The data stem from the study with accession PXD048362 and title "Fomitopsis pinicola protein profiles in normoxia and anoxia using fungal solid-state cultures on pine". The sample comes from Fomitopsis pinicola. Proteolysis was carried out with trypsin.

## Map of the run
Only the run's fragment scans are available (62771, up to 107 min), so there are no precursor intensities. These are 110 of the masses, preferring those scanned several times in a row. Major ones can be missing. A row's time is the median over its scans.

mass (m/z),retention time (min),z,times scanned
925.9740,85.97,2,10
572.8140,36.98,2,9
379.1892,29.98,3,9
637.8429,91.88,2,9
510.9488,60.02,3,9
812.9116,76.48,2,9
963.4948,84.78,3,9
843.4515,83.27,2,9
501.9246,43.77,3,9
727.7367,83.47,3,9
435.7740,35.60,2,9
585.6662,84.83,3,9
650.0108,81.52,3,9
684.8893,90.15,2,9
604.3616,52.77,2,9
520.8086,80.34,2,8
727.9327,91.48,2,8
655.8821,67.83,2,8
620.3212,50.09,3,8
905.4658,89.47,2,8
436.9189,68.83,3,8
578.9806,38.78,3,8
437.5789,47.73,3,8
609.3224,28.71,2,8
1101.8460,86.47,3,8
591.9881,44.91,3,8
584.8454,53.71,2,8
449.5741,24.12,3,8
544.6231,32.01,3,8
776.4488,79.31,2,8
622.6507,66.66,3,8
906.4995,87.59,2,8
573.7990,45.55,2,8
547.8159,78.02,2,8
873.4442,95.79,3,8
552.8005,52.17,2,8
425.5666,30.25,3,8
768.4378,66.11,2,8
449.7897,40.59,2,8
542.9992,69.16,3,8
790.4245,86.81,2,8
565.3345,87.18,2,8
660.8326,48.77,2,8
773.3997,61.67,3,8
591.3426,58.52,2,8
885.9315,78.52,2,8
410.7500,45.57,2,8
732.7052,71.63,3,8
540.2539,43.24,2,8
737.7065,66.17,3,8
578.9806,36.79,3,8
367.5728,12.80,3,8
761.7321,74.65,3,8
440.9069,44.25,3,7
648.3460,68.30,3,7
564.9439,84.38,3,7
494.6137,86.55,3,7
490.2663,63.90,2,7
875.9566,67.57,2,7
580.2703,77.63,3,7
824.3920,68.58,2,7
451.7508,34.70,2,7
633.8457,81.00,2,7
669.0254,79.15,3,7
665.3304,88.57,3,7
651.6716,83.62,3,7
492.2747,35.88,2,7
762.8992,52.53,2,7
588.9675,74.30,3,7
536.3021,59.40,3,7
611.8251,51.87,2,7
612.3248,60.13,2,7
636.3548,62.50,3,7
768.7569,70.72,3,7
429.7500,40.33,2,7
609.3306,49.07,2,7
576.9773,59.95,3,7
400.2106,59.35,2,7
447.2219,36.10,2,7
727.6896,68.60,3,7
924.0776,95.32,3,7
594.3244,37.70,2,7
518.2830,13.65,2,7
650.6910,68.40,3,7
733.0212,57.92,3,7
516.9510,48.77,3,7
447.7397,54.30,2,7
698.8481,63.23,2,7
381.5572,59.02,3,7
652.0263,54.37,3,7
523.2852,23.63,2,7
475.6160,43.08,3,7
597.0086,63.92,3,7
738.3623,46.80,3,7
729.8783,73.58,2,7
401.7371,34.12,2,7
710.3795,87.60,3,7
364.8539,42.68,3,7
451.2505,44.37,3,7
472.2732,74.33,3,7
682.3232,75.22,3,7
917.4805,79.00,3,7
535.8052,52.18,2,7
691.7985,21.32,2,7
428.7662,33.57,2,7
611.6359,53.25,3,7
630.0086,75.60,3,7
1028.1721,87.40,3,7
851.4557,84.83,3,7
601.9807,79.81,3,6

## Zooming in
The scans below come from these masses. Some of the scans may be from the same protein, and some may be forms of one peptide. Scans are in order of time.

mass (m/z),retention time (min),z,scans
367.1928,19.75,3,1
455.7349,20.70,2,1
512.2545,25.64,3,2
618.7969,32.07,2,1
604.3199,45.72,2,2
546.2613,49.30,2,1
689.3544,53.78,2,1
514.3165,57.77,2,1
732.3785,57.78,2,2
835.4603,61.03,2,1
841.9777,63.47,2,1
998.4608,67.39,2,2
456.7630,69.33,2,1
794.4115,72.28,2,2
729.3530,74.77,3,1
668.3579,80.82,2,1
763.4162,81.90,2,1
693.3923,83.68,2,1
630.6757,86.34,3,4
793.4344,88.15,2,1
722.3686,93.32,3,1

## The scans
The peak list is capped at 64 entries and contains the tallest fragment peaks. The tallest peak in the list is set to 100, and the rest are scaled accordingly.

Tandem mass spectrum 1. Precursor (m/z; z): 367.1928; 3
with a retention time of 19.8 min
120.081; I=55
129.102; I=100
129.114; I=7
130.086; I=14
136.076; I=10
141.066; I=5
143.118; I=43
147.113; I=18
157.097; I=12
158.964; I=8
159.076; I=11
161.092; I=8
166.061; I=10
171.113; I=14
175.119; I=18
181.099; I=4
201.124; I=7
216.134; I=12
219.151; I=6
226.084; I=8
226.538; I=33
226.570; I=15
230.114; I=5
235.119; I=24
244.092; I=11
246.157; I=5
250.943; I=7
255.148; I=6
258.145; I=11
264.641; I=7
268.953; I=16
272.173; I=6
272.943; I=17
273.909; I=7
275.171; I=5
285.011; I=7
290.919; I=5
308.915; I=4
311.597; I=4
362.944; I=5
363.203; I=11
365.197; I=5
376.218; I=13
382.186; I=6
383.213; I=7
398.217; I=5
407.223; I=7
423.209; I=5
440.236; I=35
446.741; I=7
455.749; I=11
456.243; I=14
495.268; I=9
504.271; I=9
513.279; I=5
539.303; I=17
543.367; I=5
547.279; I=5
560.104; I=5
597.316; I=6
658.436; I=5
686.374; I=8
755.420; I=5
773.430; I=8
Annotated peaks:
m/z 120.081: immonium F
m/z 143.118: a2+
m/z 440.236: y4+
m/z 175.119: y1+
m/z 539.303: y5+
m/z 171.113: b2+
m/z 686.374: y6+
m/z 383.213: y3+
m/z 129.114: immonium R
m/z 246.157: y2+
m/z 423.209: y4-NH3+
Peptide: AVENFVGHAR [high, 99%]

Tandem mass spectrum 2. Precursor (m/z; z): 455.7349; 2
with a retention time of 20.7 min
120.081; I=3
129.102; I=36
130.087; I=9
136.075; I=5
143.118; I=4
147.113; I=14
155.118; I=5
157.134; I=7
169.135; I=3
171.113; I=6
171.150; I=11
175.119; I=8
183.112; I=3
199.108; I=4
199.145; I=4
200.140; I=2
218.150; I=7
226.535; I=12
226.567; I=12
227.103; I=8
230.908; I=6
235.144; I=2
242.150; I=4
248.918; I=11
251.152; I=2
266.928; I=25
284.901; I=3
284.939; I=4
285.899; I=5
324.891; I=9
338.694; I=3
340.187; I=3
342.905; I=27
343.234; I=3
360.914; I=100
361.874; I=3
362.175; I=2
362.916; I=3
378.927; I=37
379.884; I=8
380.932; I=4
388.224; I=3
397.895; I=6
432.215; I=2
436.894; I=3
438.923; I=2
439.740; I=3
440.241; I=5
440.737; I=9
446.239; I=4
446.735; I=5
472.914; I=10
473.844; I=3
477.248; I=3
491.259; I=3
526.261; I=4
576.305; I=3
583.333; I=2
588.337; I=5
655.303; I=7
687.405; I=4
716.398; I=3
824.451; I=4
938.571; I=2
Annotated peaks: no assignments
Peptide: unknown

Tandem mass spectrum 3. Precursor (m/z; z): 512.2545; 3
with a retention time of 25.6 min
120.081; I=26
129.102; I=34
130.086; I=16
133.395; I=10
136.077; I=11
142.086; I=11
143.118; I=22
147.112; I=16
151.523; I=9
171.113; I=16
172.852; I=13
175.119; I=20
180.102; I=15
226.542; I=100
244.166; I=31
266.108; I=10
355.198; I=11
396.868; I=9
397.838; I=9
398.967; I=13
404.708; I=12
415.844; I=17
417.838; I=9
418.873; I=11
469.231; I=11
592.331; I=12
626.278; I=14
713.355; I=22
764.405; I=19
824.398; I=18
Annotated peaks:
m/z 129.102: y1-H2O+
m/z 244.166: y2+
m/z 713.355: y7+
m/z 143.118: a2+
m/z 147.112: y1+
m/z 130.086: y1-NH3+
m/z 171.113: b2+
m/z 626.278: y13++
m/z 355.198: y3-H2O+
m/z 469.231: y9++
Peptide: LGLGAADSHGPADEPK [fairly high, 90%]

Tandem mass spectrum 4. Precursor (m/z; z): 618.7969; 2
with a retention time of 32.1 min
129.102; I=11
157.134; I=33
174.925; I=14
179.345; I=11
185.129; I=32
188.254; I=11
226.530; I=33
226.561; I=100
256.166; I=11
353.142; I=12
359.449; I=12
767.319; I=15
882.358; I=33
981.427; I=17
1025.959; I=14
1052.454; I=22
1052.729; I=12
Annotated peaks:
m/z 882.358: y7+
m/z 157.134: a2+
m/z 185.129: b2+
m/z 1052.454: y9+
m/z 981.427: y8+
m/z 767.319: y6+
m/z 256.166: b3+
Peptide: ALAVDDANYER [fairly high, 90%]

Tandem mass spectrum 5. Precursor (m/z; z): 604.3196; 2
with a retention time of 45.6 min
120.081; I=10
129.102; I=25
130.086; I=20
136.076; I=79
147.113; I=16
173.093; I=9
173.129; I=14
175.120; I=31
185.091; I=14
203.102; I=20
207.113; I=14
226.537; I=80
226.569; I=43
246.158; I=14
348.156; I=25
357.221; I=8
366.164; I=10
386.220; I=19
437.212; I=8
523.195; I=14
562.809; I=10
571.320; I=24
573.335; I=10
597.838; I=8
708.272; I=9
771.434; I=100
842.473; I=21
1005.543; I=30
Annotated peaks:
m/z 771.434: y7+
m/z 136.076: immonium Y
m/z 175.120: y1+
m/z 1005.543: y9+
m/z 348.156: b3-H2O+
m/z 842.473: y8+
m/z 203.102: b2+
m/z 386.220: y7++
m/z 185.091: b2-H2O+
m/z 366.164: b3+
m/z 573.335: y5+
m/z 173.093: int(TA)
Peptide: TTYAPTAVLDR [high, 99%]

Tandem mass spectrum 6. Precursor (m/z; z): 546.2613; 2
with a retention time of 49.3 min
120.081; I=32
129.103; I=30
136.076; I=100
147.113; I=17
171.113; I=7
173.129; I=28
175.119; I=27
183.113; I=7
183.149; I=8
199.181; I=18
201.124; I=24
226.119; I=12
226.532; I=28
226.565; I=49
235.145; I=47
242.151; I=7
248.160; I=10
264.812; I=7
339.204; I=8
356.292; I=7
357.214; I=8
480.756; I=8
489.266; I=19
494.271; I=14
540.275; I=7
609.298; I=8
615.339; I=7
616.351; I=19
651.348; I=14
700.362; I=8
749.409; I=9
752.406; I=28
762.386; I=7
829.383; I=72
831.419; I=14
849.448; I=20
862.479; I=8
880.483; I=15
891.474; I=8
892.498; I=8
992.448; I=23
Annotated peaks:
m/z 136.076: immonium Y
m/z 829.383: y7+
m/z 235.145: a2+
m/z 120.081: immonium F
m/z 175.119: y1+
m/z 992.448: y8+
m/z 494.271: y4+
m/z 609.298: y5+
Peptide: VYGYDFTAR [high, 99%]

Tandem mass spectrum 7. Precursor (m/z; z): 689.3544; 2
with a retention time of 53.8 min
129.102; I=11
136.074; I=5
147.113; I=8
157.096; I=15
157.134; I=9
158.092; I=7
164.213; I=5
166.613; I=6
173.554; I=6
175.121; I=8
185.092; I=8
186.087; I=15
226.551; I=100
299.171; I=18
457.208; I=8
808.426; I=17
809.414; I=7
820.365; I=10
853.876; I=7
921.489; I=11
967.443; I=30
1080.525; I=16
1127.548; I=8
Annotated peaks:
m/z 299.171: int(NAI)
m/z 808.426: y7+
m/z 157.096: a2+
m/z 129.102: y1-H2O+
m/z 921.489: y8+
m/z 185.092: b2+
m/z 147.113: y1+
m/z 457.208: b5+
m/z 136.074: immonium Y
Peptide: SPSNAIGYLDNVK [fairly high, 90%]

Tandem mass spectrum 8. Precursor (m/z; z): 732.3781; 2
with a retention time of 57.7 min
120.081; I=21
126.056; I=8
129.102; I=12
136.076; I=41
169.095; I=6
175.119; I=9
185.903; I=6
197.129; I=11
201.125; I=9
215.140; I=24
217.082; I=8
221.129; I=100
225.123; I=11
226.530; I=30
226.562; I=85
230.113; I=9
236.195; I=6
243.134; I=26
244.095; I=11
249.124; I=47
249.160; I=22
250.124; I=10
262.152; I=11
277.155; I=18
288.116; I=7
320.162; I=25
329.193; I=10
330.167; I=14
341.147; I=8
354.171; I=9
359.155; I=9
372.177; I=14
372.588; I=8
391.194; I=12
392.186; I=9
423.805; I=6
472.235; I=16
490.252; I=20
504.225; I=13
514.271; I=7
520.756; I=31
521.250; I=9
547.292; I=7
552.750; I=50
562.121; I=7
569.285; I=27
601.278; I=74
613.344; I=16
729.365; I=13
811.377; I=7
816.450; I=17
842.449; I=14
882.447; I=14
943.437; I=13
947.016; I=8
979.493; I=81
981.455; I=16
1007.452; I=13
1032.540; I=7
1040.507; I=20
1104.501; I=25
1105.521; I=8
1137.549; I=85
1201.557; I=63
Annotated peaks:
m/z 979.493: y10+
m/z 243.134: b2+
m/z 215.140: a2+
m/z 490.252: y10++
m/z 613.344: y6+
m/z 372.177: b3+
m/z 882.447: y9+
m/z 225.123: b2-H2O+
m/z 329.193: y3+
m/z 175.119: y1+
Peptide: ELELPGPDGQVPGR [high, 99%]
Probably co-isolated: TFAATDIYLPPPM[Oxidation]EKDESR, charge 3, m/z 733.02; its peaks: b2+ 249.124, y2+ 262.152, b3+ 320.162, y3+ 391.194, y8+ 1007.452, y9+ 1104.501, y10+ 1201.557

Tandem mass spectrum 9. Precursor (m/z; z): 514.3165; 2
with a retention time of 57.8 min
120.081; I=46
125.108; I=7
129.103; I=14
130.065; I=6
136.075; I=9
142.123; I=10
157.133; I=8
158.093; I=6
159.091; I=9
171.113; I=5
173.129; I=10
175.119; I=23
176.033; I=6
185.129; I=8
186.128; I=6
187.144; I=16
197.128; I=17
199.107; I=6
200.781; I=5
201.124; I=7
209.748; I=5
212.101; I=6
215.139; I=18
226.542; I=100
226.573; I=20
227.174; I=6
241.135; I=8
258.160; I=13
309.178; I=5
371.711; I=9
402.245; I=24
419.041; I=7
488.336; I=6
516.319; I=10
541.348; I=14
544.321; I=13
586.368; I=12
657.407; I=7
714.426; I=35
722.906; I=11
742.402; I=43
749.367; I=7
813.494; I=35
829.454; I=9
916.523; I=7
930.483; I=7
Annotated peaks:
m/z 813.494: y8+
m/z 714.426: y7+
m/z 175.119: y1+
m/z 215.139: b2+
m/z 197.128: b2-H2O+
m/z 187.144: a2+
m/z 544.321: y5+
m/z 657.407: y6+
m/z 158.093: y1-NH3+
Peptide: LTVGLANLAR [high, 99%]

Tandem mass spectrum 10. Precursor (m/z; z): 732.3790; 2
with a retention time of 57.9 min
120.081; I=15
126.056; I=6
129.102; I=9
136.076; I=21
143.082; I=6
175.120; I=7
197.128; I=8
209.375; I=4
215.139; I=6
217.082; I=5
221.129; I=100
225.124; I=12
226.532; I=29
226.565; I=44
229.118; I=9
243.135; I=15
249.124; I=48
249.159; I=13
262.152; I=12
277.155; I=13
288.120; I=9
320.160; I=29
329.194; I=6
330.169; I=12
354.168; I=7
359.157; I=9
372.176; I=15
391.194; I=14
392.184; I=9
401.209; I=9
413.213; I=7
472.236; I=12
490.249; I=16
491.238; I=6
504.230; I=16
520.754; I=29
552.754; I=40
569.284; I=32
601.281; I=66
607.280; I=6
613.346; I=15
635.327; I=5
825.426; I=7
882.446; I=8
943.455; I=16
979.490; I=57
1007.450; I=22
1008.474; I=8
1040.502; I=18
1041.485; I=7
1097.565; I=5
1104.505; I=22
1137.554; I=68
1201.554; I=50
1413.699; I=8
The same precursor as scan 8 and at about the same time. Shared peaks include that scan's b2+, b3+, y1+, y3+, y6+, y9+, y10+ and y10++.
Annotated peaks:
m/z 979.490: y10+
m/z 490.249: y10++
m/z 613.346: y6+
m/z 372.176: b3+
m/z 243.135: b2+
m/z 225.124: b2-H2O+
m/z 882.446: y9+
m/z 175.120: y1+
m/z 413.213: y8++
m/z 825.426: y8+
m/z 354.168: b3-H2O+
m/z 329.194: y3+
m/z 215.139: a2+
Peptide: ELELPGPDGQVPGR [high, 99%]
Probably co-isolated: TFAATDIYLPPPM[Oxidation]EKDESR, charge 3, m/z 733.02; its peaks: b2+ 249.124, y2+ 262.152, b3+ 320.160, y3+ 391.194, y8+ 1007.450, y9+ 1104.505, y10+ 1201.554

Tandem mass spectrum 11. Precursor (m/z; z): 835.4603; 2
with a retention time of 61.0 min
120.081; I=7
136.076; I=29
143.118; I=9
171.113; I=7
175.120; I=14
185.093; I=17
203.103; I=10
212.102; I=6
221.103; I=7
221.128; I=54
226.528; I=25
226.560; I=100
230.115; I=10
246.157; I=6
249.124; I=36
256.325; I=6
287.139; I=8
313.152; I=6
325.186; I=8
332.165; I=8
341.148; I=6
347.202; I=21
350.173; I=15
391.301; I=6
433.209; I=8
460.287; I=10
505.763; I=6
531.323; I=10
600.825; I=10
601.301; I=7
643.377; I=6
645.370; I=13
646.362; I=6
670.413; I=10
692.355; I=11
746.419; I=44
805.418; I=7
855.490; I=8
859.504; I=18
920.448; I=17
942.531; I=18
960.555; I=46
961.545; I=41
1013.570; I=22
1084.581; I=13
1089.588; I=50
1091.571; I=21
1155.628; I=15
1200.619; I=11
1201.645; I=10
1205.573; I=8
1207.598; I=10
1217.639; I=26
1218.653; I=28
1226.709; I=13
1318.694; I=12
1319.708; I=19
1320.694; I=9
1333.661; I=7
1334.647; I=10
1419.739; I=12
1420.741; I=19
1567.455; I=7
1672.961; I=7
Annotated peaks:
m/z 1013.570: y10+
m/z 942.531: y9+
m/z 1155.628: y12+
m/z 1084.581: y11+
m/z 670.413: y6+
m/z 143.118: a2+
m/z 855.490: y8+
m/z 171.113: b2+
Peptide: GLTTAAAAASANPLLAEK [fairly high, 90%]
Probably co-isolated: TFTTQETITNAITAR, charge 2, m/z 834.43; its peaks: y1+ 175.120, y2+ 246.157, b2+ 249.124, y3+ 347.202, b3+ 350.173, y4+ 460.287, y5+ 531.323, y6+ 645.370, y7+ 746.419, y8+ 859.504, y10+ 1089.588, y11+ 1217.639, y12+ 1318.694, y13+ 1419.739

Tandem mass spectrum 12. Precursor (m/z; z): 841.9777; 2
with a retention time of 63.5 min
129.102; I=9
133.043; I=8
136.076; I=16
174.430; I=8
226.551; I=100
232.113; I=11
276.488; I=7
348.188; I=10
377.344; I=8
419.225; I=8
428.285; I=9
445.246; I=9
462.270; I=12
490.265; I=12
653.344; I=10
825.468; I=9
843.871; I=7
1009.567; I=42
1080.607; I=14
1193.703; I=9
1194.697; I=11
Annotated peaks:
m/z 1009.567: y10+
m/z 136.076: immonium Y
m/z 1080.607: y11+
m/z 490.265: b5+
m/z 462.270: a5+
m/z 1194.697: y12+ iso1
m/z 348.188: b3+
m/z 825.468: y8+
m/z 1193.703: y12+
m/z 129.102: y1-H2O+
m/z 428.285: y4+
m/z 419.225: b4+
Peptide: ALYAALAPSPQTAAPLK [fairly high, 90%]

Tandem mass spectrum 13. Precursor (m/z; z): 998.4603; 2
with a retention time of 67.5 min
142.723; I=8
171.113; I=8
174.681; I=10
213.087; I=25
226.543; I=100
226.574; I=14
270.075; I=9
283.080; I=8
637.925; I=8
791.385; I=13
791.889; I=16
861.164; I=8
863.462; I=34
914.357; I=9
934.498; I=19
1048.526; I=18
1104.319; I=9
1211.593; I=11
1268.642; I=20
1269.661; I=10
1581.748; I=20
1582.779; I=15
Annotated peaks: no assignments
Peptide: no reliable match

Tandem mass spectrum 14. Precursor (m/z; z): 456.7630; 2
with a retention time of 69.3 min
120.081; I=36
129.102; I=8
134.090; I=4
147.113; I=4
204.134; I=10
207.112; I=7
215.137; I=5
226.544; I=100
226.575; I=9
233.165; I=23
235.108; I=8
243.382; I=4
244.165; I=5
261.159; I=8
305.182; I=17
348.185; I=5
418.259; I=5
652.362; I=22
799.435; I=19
Annotated peaks:
m/z 120.081: immonium F
m/z 233.165: a2+
m/z 652.362: y6+
m/z 799.435: y7+
m/z 305.182: y3+
m/z 204.134: y2+
m/z 235.108: int(FS)
m/z 129.102: y1-H2O+
m/z 261.159: b2+
m/z 207.112: int(FS-CO)
m/z 348.185: b3+
m/z 418.259: y4+
m/z 215.137: int(LT)
m/z 147.113: y1+
Peptide: IFSFLTGK [high, 99%]

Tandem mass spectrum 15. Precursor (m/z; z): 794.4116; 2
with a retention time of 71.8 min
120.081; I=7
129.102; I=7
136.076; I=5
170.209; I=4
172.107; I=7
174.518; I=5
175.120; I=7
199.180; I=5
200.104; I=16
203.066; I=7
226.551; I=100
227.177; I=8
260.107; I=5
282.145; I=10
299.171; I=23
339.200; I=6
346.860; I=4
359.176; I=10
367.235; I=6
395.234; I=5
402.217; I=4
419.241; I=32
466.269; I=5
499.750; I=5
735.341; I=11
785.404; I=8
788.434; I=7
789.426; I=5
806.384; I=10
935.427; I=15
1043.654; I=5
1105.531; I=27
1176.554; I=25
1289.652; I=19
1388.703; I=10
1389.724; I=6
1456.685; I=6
Annotated peaks:
m/z 419.241: y3+
m/z 1105.531: y11+
m/z 1176.554: y12+
m/z 299.171: b3+
m/z 1289.652: y13+
m/z 200.104: b2+
m/z 935.427: y9+
m/z 735.341: y7+
m/z 1388.703: y14+
m/z 806.384: y8+
m/z 282.145: b3-NH3+
m/z 785.404: parent-H2O++
m/z 172.107: a2+
m/z 175.120: y1+
m/z 120.081: immonium F
m/z 203.066: int(SD)
m/z 395.234: b4-NH3+
m/z 466.269: b5-NH3+
m/z 402.217: y3-NH3+
Peptide: QAVLAGLEAGGSDPFR [high, 99%]

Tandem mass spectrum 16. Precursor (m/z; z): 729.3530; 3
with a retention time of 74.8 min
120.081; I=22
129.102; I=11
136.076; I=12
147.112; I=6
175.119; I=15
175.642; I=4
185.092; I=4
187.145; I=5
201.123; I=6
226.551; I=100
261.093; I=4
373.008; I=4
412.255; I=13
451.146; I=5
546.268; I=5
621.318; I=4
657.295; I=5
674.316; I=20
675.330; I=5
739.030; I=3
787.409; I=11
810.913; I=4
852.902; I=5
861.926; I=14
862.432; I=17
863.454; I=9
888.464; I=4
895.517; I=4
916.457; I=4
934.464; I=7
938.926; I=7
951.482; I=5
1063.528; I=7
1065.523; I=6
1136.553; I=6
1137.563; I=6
Annotated peaks:
m/z 120.081: immonium F
m/z 674.316: y5+
m/z 175.119: y1+
m/z 136.076: immonium Y
m/z 787.409: y6+
m/z 934.464: y7+
m/z 1063.528: y8+
m/z 546.268: y4+
m/z 657.295: y5-NH3+
m/z 916.457: y7-H2O+
m/z 621.318: b5+
Peptide: TKDYLLMEEEFIQNQER [fairly high, 90%]

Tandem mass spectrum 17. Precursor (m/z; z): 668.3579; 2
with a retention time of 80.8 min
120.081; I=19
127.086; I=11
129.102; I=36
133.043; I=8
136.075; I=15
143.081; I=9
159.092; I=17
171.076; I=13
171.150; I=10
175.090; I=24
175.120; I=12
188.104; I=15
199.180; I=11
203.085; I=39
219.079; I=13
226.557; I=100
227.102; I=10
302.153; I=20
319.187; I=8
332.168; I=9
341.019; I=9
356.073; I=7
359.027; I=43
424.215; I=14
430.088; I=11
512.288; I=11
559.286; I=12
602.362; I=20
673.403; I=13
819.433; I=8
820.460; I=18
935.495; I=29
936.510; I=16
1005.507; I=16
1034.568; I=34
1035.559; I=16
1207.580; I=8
Annotated peaks:
m/z 203.085: b2+
m/z 1034.568: y10+
m/z 935.495: y9+
m/z 175.090: a2+
m/z 302.153: b3+
m/z 602.362: y6+
m/z 120.081: immonium F
m/z 673.403: y7+
m/z 175.120: y1+
Peptide: AMVVDFAGLASVR [high, 99%]

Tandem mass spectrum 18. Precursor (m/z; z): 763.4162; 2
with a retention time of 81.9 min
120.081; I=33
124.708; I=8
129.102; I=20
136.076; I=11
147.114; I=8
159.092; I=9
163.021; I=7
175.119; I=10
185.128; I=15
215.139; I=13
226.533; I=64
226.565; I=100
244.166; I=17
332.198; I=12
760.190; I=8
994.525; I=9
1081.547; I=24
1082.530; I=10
Annotated peaks:
m/z 120.081: immonium F
m/z 1081.547: y11+
m/z 129.102: y1-H2O+
m/z 244.166: y2+
m/z 185.128: b2+
m/z 332.198: b3+
m/z 994.525: y10+
m/z 147.114: y1+
Peptide: LAFLSFSSGTTGLPK [fairly high, 90%]

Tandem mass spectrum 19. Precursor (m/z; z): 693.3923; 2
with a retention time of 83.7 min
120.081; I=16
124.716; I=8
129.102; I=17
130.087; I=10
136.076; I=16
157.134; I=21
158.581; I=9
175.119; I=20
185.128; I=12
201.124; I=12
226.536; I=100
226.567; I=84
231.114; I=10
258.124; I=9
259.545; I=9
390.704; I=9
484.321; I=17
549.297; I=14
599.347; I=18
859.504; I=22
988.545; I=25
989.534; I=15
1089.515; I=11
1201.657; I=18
Annotated peaks:
m/z 988.545: y8+
m/z 859.504: y7+
m/z 157.134: a2+
m/z 175.119: y1+
m/z 599.347: y5+
m/z 1201.657: y11+
m/z 484.321: y4+
m/z 120.081: immonium F
m/z 185.128: b2+
Peptide: LAGGVEFIDVIPR [high, 99%]

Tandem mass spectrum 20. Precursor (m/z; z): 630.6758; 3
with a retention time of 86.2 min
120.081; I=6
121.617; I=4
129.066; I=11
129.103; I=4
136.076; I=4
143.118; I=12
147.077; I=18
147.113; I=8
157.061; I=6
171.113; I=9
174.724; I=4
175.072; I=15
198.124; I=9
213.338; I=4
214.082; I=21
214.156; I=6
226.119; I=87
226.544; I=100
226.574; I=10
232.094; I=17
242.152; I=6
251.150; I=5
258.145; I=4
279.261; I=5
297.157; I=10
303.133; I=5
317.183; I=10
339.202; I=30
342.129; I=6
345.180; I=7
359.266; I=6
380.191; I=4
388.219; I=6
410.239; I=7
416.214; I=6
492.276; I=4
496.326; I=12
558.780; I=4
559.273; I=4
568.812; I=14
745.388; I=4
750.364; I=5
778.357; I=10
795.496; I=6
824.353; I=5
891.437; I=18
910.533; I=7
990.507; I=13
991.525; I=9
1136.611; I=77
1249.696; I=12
Annotated peaks:
m/z 1136.611: y9+
m/z 339.202: int(PQI)
m/z 214.082: b3-H2O+
m/z 147.077: a2+
m/z 232.094: b3+
m/z 175.072: b2+
m/z 568.812: y9++
m/z 496.326: y4+
m/z 1249.696: y10+
m/z 297.157: int(APQ)
m/z 778.357: int(PEDLWH)
m/z 317.183: a4+
m/z 147.113: y1+
m/z 410.239: int(LAPQ)
m/z 345.180: b4+
m/z 359.266: y3+
m/z 795.496: y6+
m/z 157.061: b2-H2O+
m/z 242.152: int(GLA)
m/z 416.214: b5+
m/z 342.129: int(PED)
m/z 388.219: a5+
m/z 258.145: int(SGL)
m/z 129.103: y1-H2O+
Peptide: SSGLAPQIPEDLWHLVK [high, 99%]

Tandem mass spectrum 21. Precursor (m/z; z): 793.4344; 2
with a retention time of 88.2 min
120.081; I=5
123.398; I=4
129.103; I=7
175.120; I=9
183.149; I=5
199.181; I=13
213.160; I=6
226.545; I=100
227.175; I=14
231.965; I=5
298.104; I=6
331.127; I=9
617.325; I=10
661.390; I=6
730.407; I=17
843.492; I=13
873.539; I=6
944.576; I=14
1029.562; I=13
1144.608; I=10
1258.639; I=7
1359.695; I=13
Annotated peaks:
m/z 730.407: y6+
m/z 227.175: b2+
m/z 1029.562: y8+
m/z 1359.695: y11+
m/z 843.492: y7+
m/z 199.181: a2+
m/z 617.325: y5+
m/z 1144.608: y9+
m/z 175.120: y1+
m/z 331.127: int(TND)
m/z 1258.639: y10+
Peptide: LLTNDWLIIEAER [high, 99%]

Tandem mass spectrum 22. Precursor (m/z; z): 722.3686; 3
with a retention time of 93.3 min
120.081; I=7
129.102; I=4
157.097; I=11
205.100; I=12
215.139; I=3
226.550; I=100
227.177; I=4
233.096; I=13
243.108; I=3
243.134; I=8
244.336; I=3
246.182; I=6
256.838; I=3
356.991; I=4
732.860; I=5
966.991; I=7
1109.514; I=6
Annotated peaks:
m/z 233.096: b2+
m/z 205.100: a2+
m/z 120.081: immonium F
m/z 1109.514: y10+
m/z 246.182: y2+
m/z 732.860: y13++
m/z 129.102: y1-H2O+
Peptide: TMLELLNQLDGFDTRGDVK [low, 60%]

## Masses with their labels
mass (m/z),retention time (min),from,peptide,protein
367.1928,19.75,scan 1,AVENFVGHAR,peptidylprolyl isomerase (S8EJK1)
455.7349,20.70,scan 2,unassigned,-
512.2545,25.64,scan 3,LGLGAADSHGPADEPK,Methyltransferase domain-containing protein (S8FBW1)
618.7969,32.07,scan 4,ALAVDDANYER,Nuclear pore complex protein (S8EWR0)
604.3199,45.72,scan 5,TTYAPTAVLDR,Methyltransferase domain-containing protein (S8FBW1)
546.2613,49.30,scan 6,VYGYDFTAR,Methyltransferase domain-containing protein (S8FBW1)
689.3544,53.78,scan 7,SPSNAIGYLDNVK,Acetyl-CoA synthetase-like protein (S8DTQ1)
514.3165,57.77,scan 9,LTVGLANLAR,Nuclear pore complex protein (S8EWR0)
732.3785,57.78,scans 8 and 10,ELELPGPDGQVPGR,peptidylprolyl isomerase (S8EJK1)
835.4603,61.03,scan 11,GLTTAAAAASANPLLAEK,peptidylprolyl isomerase (S8EJK1)
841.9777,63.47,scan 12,ALYAALAPSPQTAAPLK,Nuclear pore complex protein (S8EWR0)
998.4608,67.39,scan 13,unassigned,-
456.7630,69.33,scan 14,IFSFLTGK,peptidylprolyl isomerase (S8EJK1)
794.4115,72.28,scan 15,QAVLAGLEAGGSDPFR,Nuclear pore complex protein (S8EWR0)
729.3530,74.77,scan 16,TKDYLLMEEEFIQNQER,26S proteasome regulatory subunit 4 homolog (S8FJ27)
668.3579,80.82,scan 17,AMVVDFAGLASVR,Methyltransferase domain-containing protein (S8FBW1)
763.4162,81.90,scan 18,LAFLSFSSGTTGLPK,Acetyl-CoA synthetase-like protein (S8DTQ1)
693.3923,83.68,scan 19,LAGGVEFIDVIPR,Acetyl-CoA synthetase-like protein (S8DTQ1)
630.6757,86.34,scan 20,SSGLAPQIPEDLWHLVK,Small ribosomal subunit protein uS15 N-terminal domain-containing protein (S8EG86)
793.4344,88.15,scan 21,LLTNDWLIIEAER,Nuclear pore complex protein (S8EWR0)
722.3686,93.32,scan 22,TMLELLNQLDGFDTRGDVK (uncertain),"26S proteasome regulatory subunit 4 homolog (S8FJ27), if the peptide is right"

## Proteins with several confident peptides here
- Scans 1, 8, 10, 11 and 14: 4 peptides of peptidylprolyl isomerase (FOMPIDRAFT_1045363, S8EJK1, Fomitopsis schrenkii). These scans cover residues 311-318, 357-370, 427-444 and 530-539 of its 660 residues.
- Scans 3, 5, 6 and 17: 4 peptides of Methyltransferase domain-containing protein (FOMPIDRAFT_1025528, S8FBW1, Fomitopsis schrenkii). These scans cover residues 40-50, 164-172, 191-206 and 239-251 of its 371 residues.
- Scans 4, 9, 12, 15 and 21: 5 peptides of Nuclear pore complex protein (FOMPIDRAFT_1044042, S8EWR0, Fomitopsis schrenkii). These scans cover residues 183-193, 286-302, 324-333, 678-690 and 768-783 of its 787 residues.
- Scans 7, 18 and 19: 3 peptides of Acetyl-CoA synthetase-like protein (FOMPIDRAFT_150709, S8DTQ1, Fomitopsis schrenkii). These scans cover residues 196-210, 407-419 and 535-547 of its 572 residues.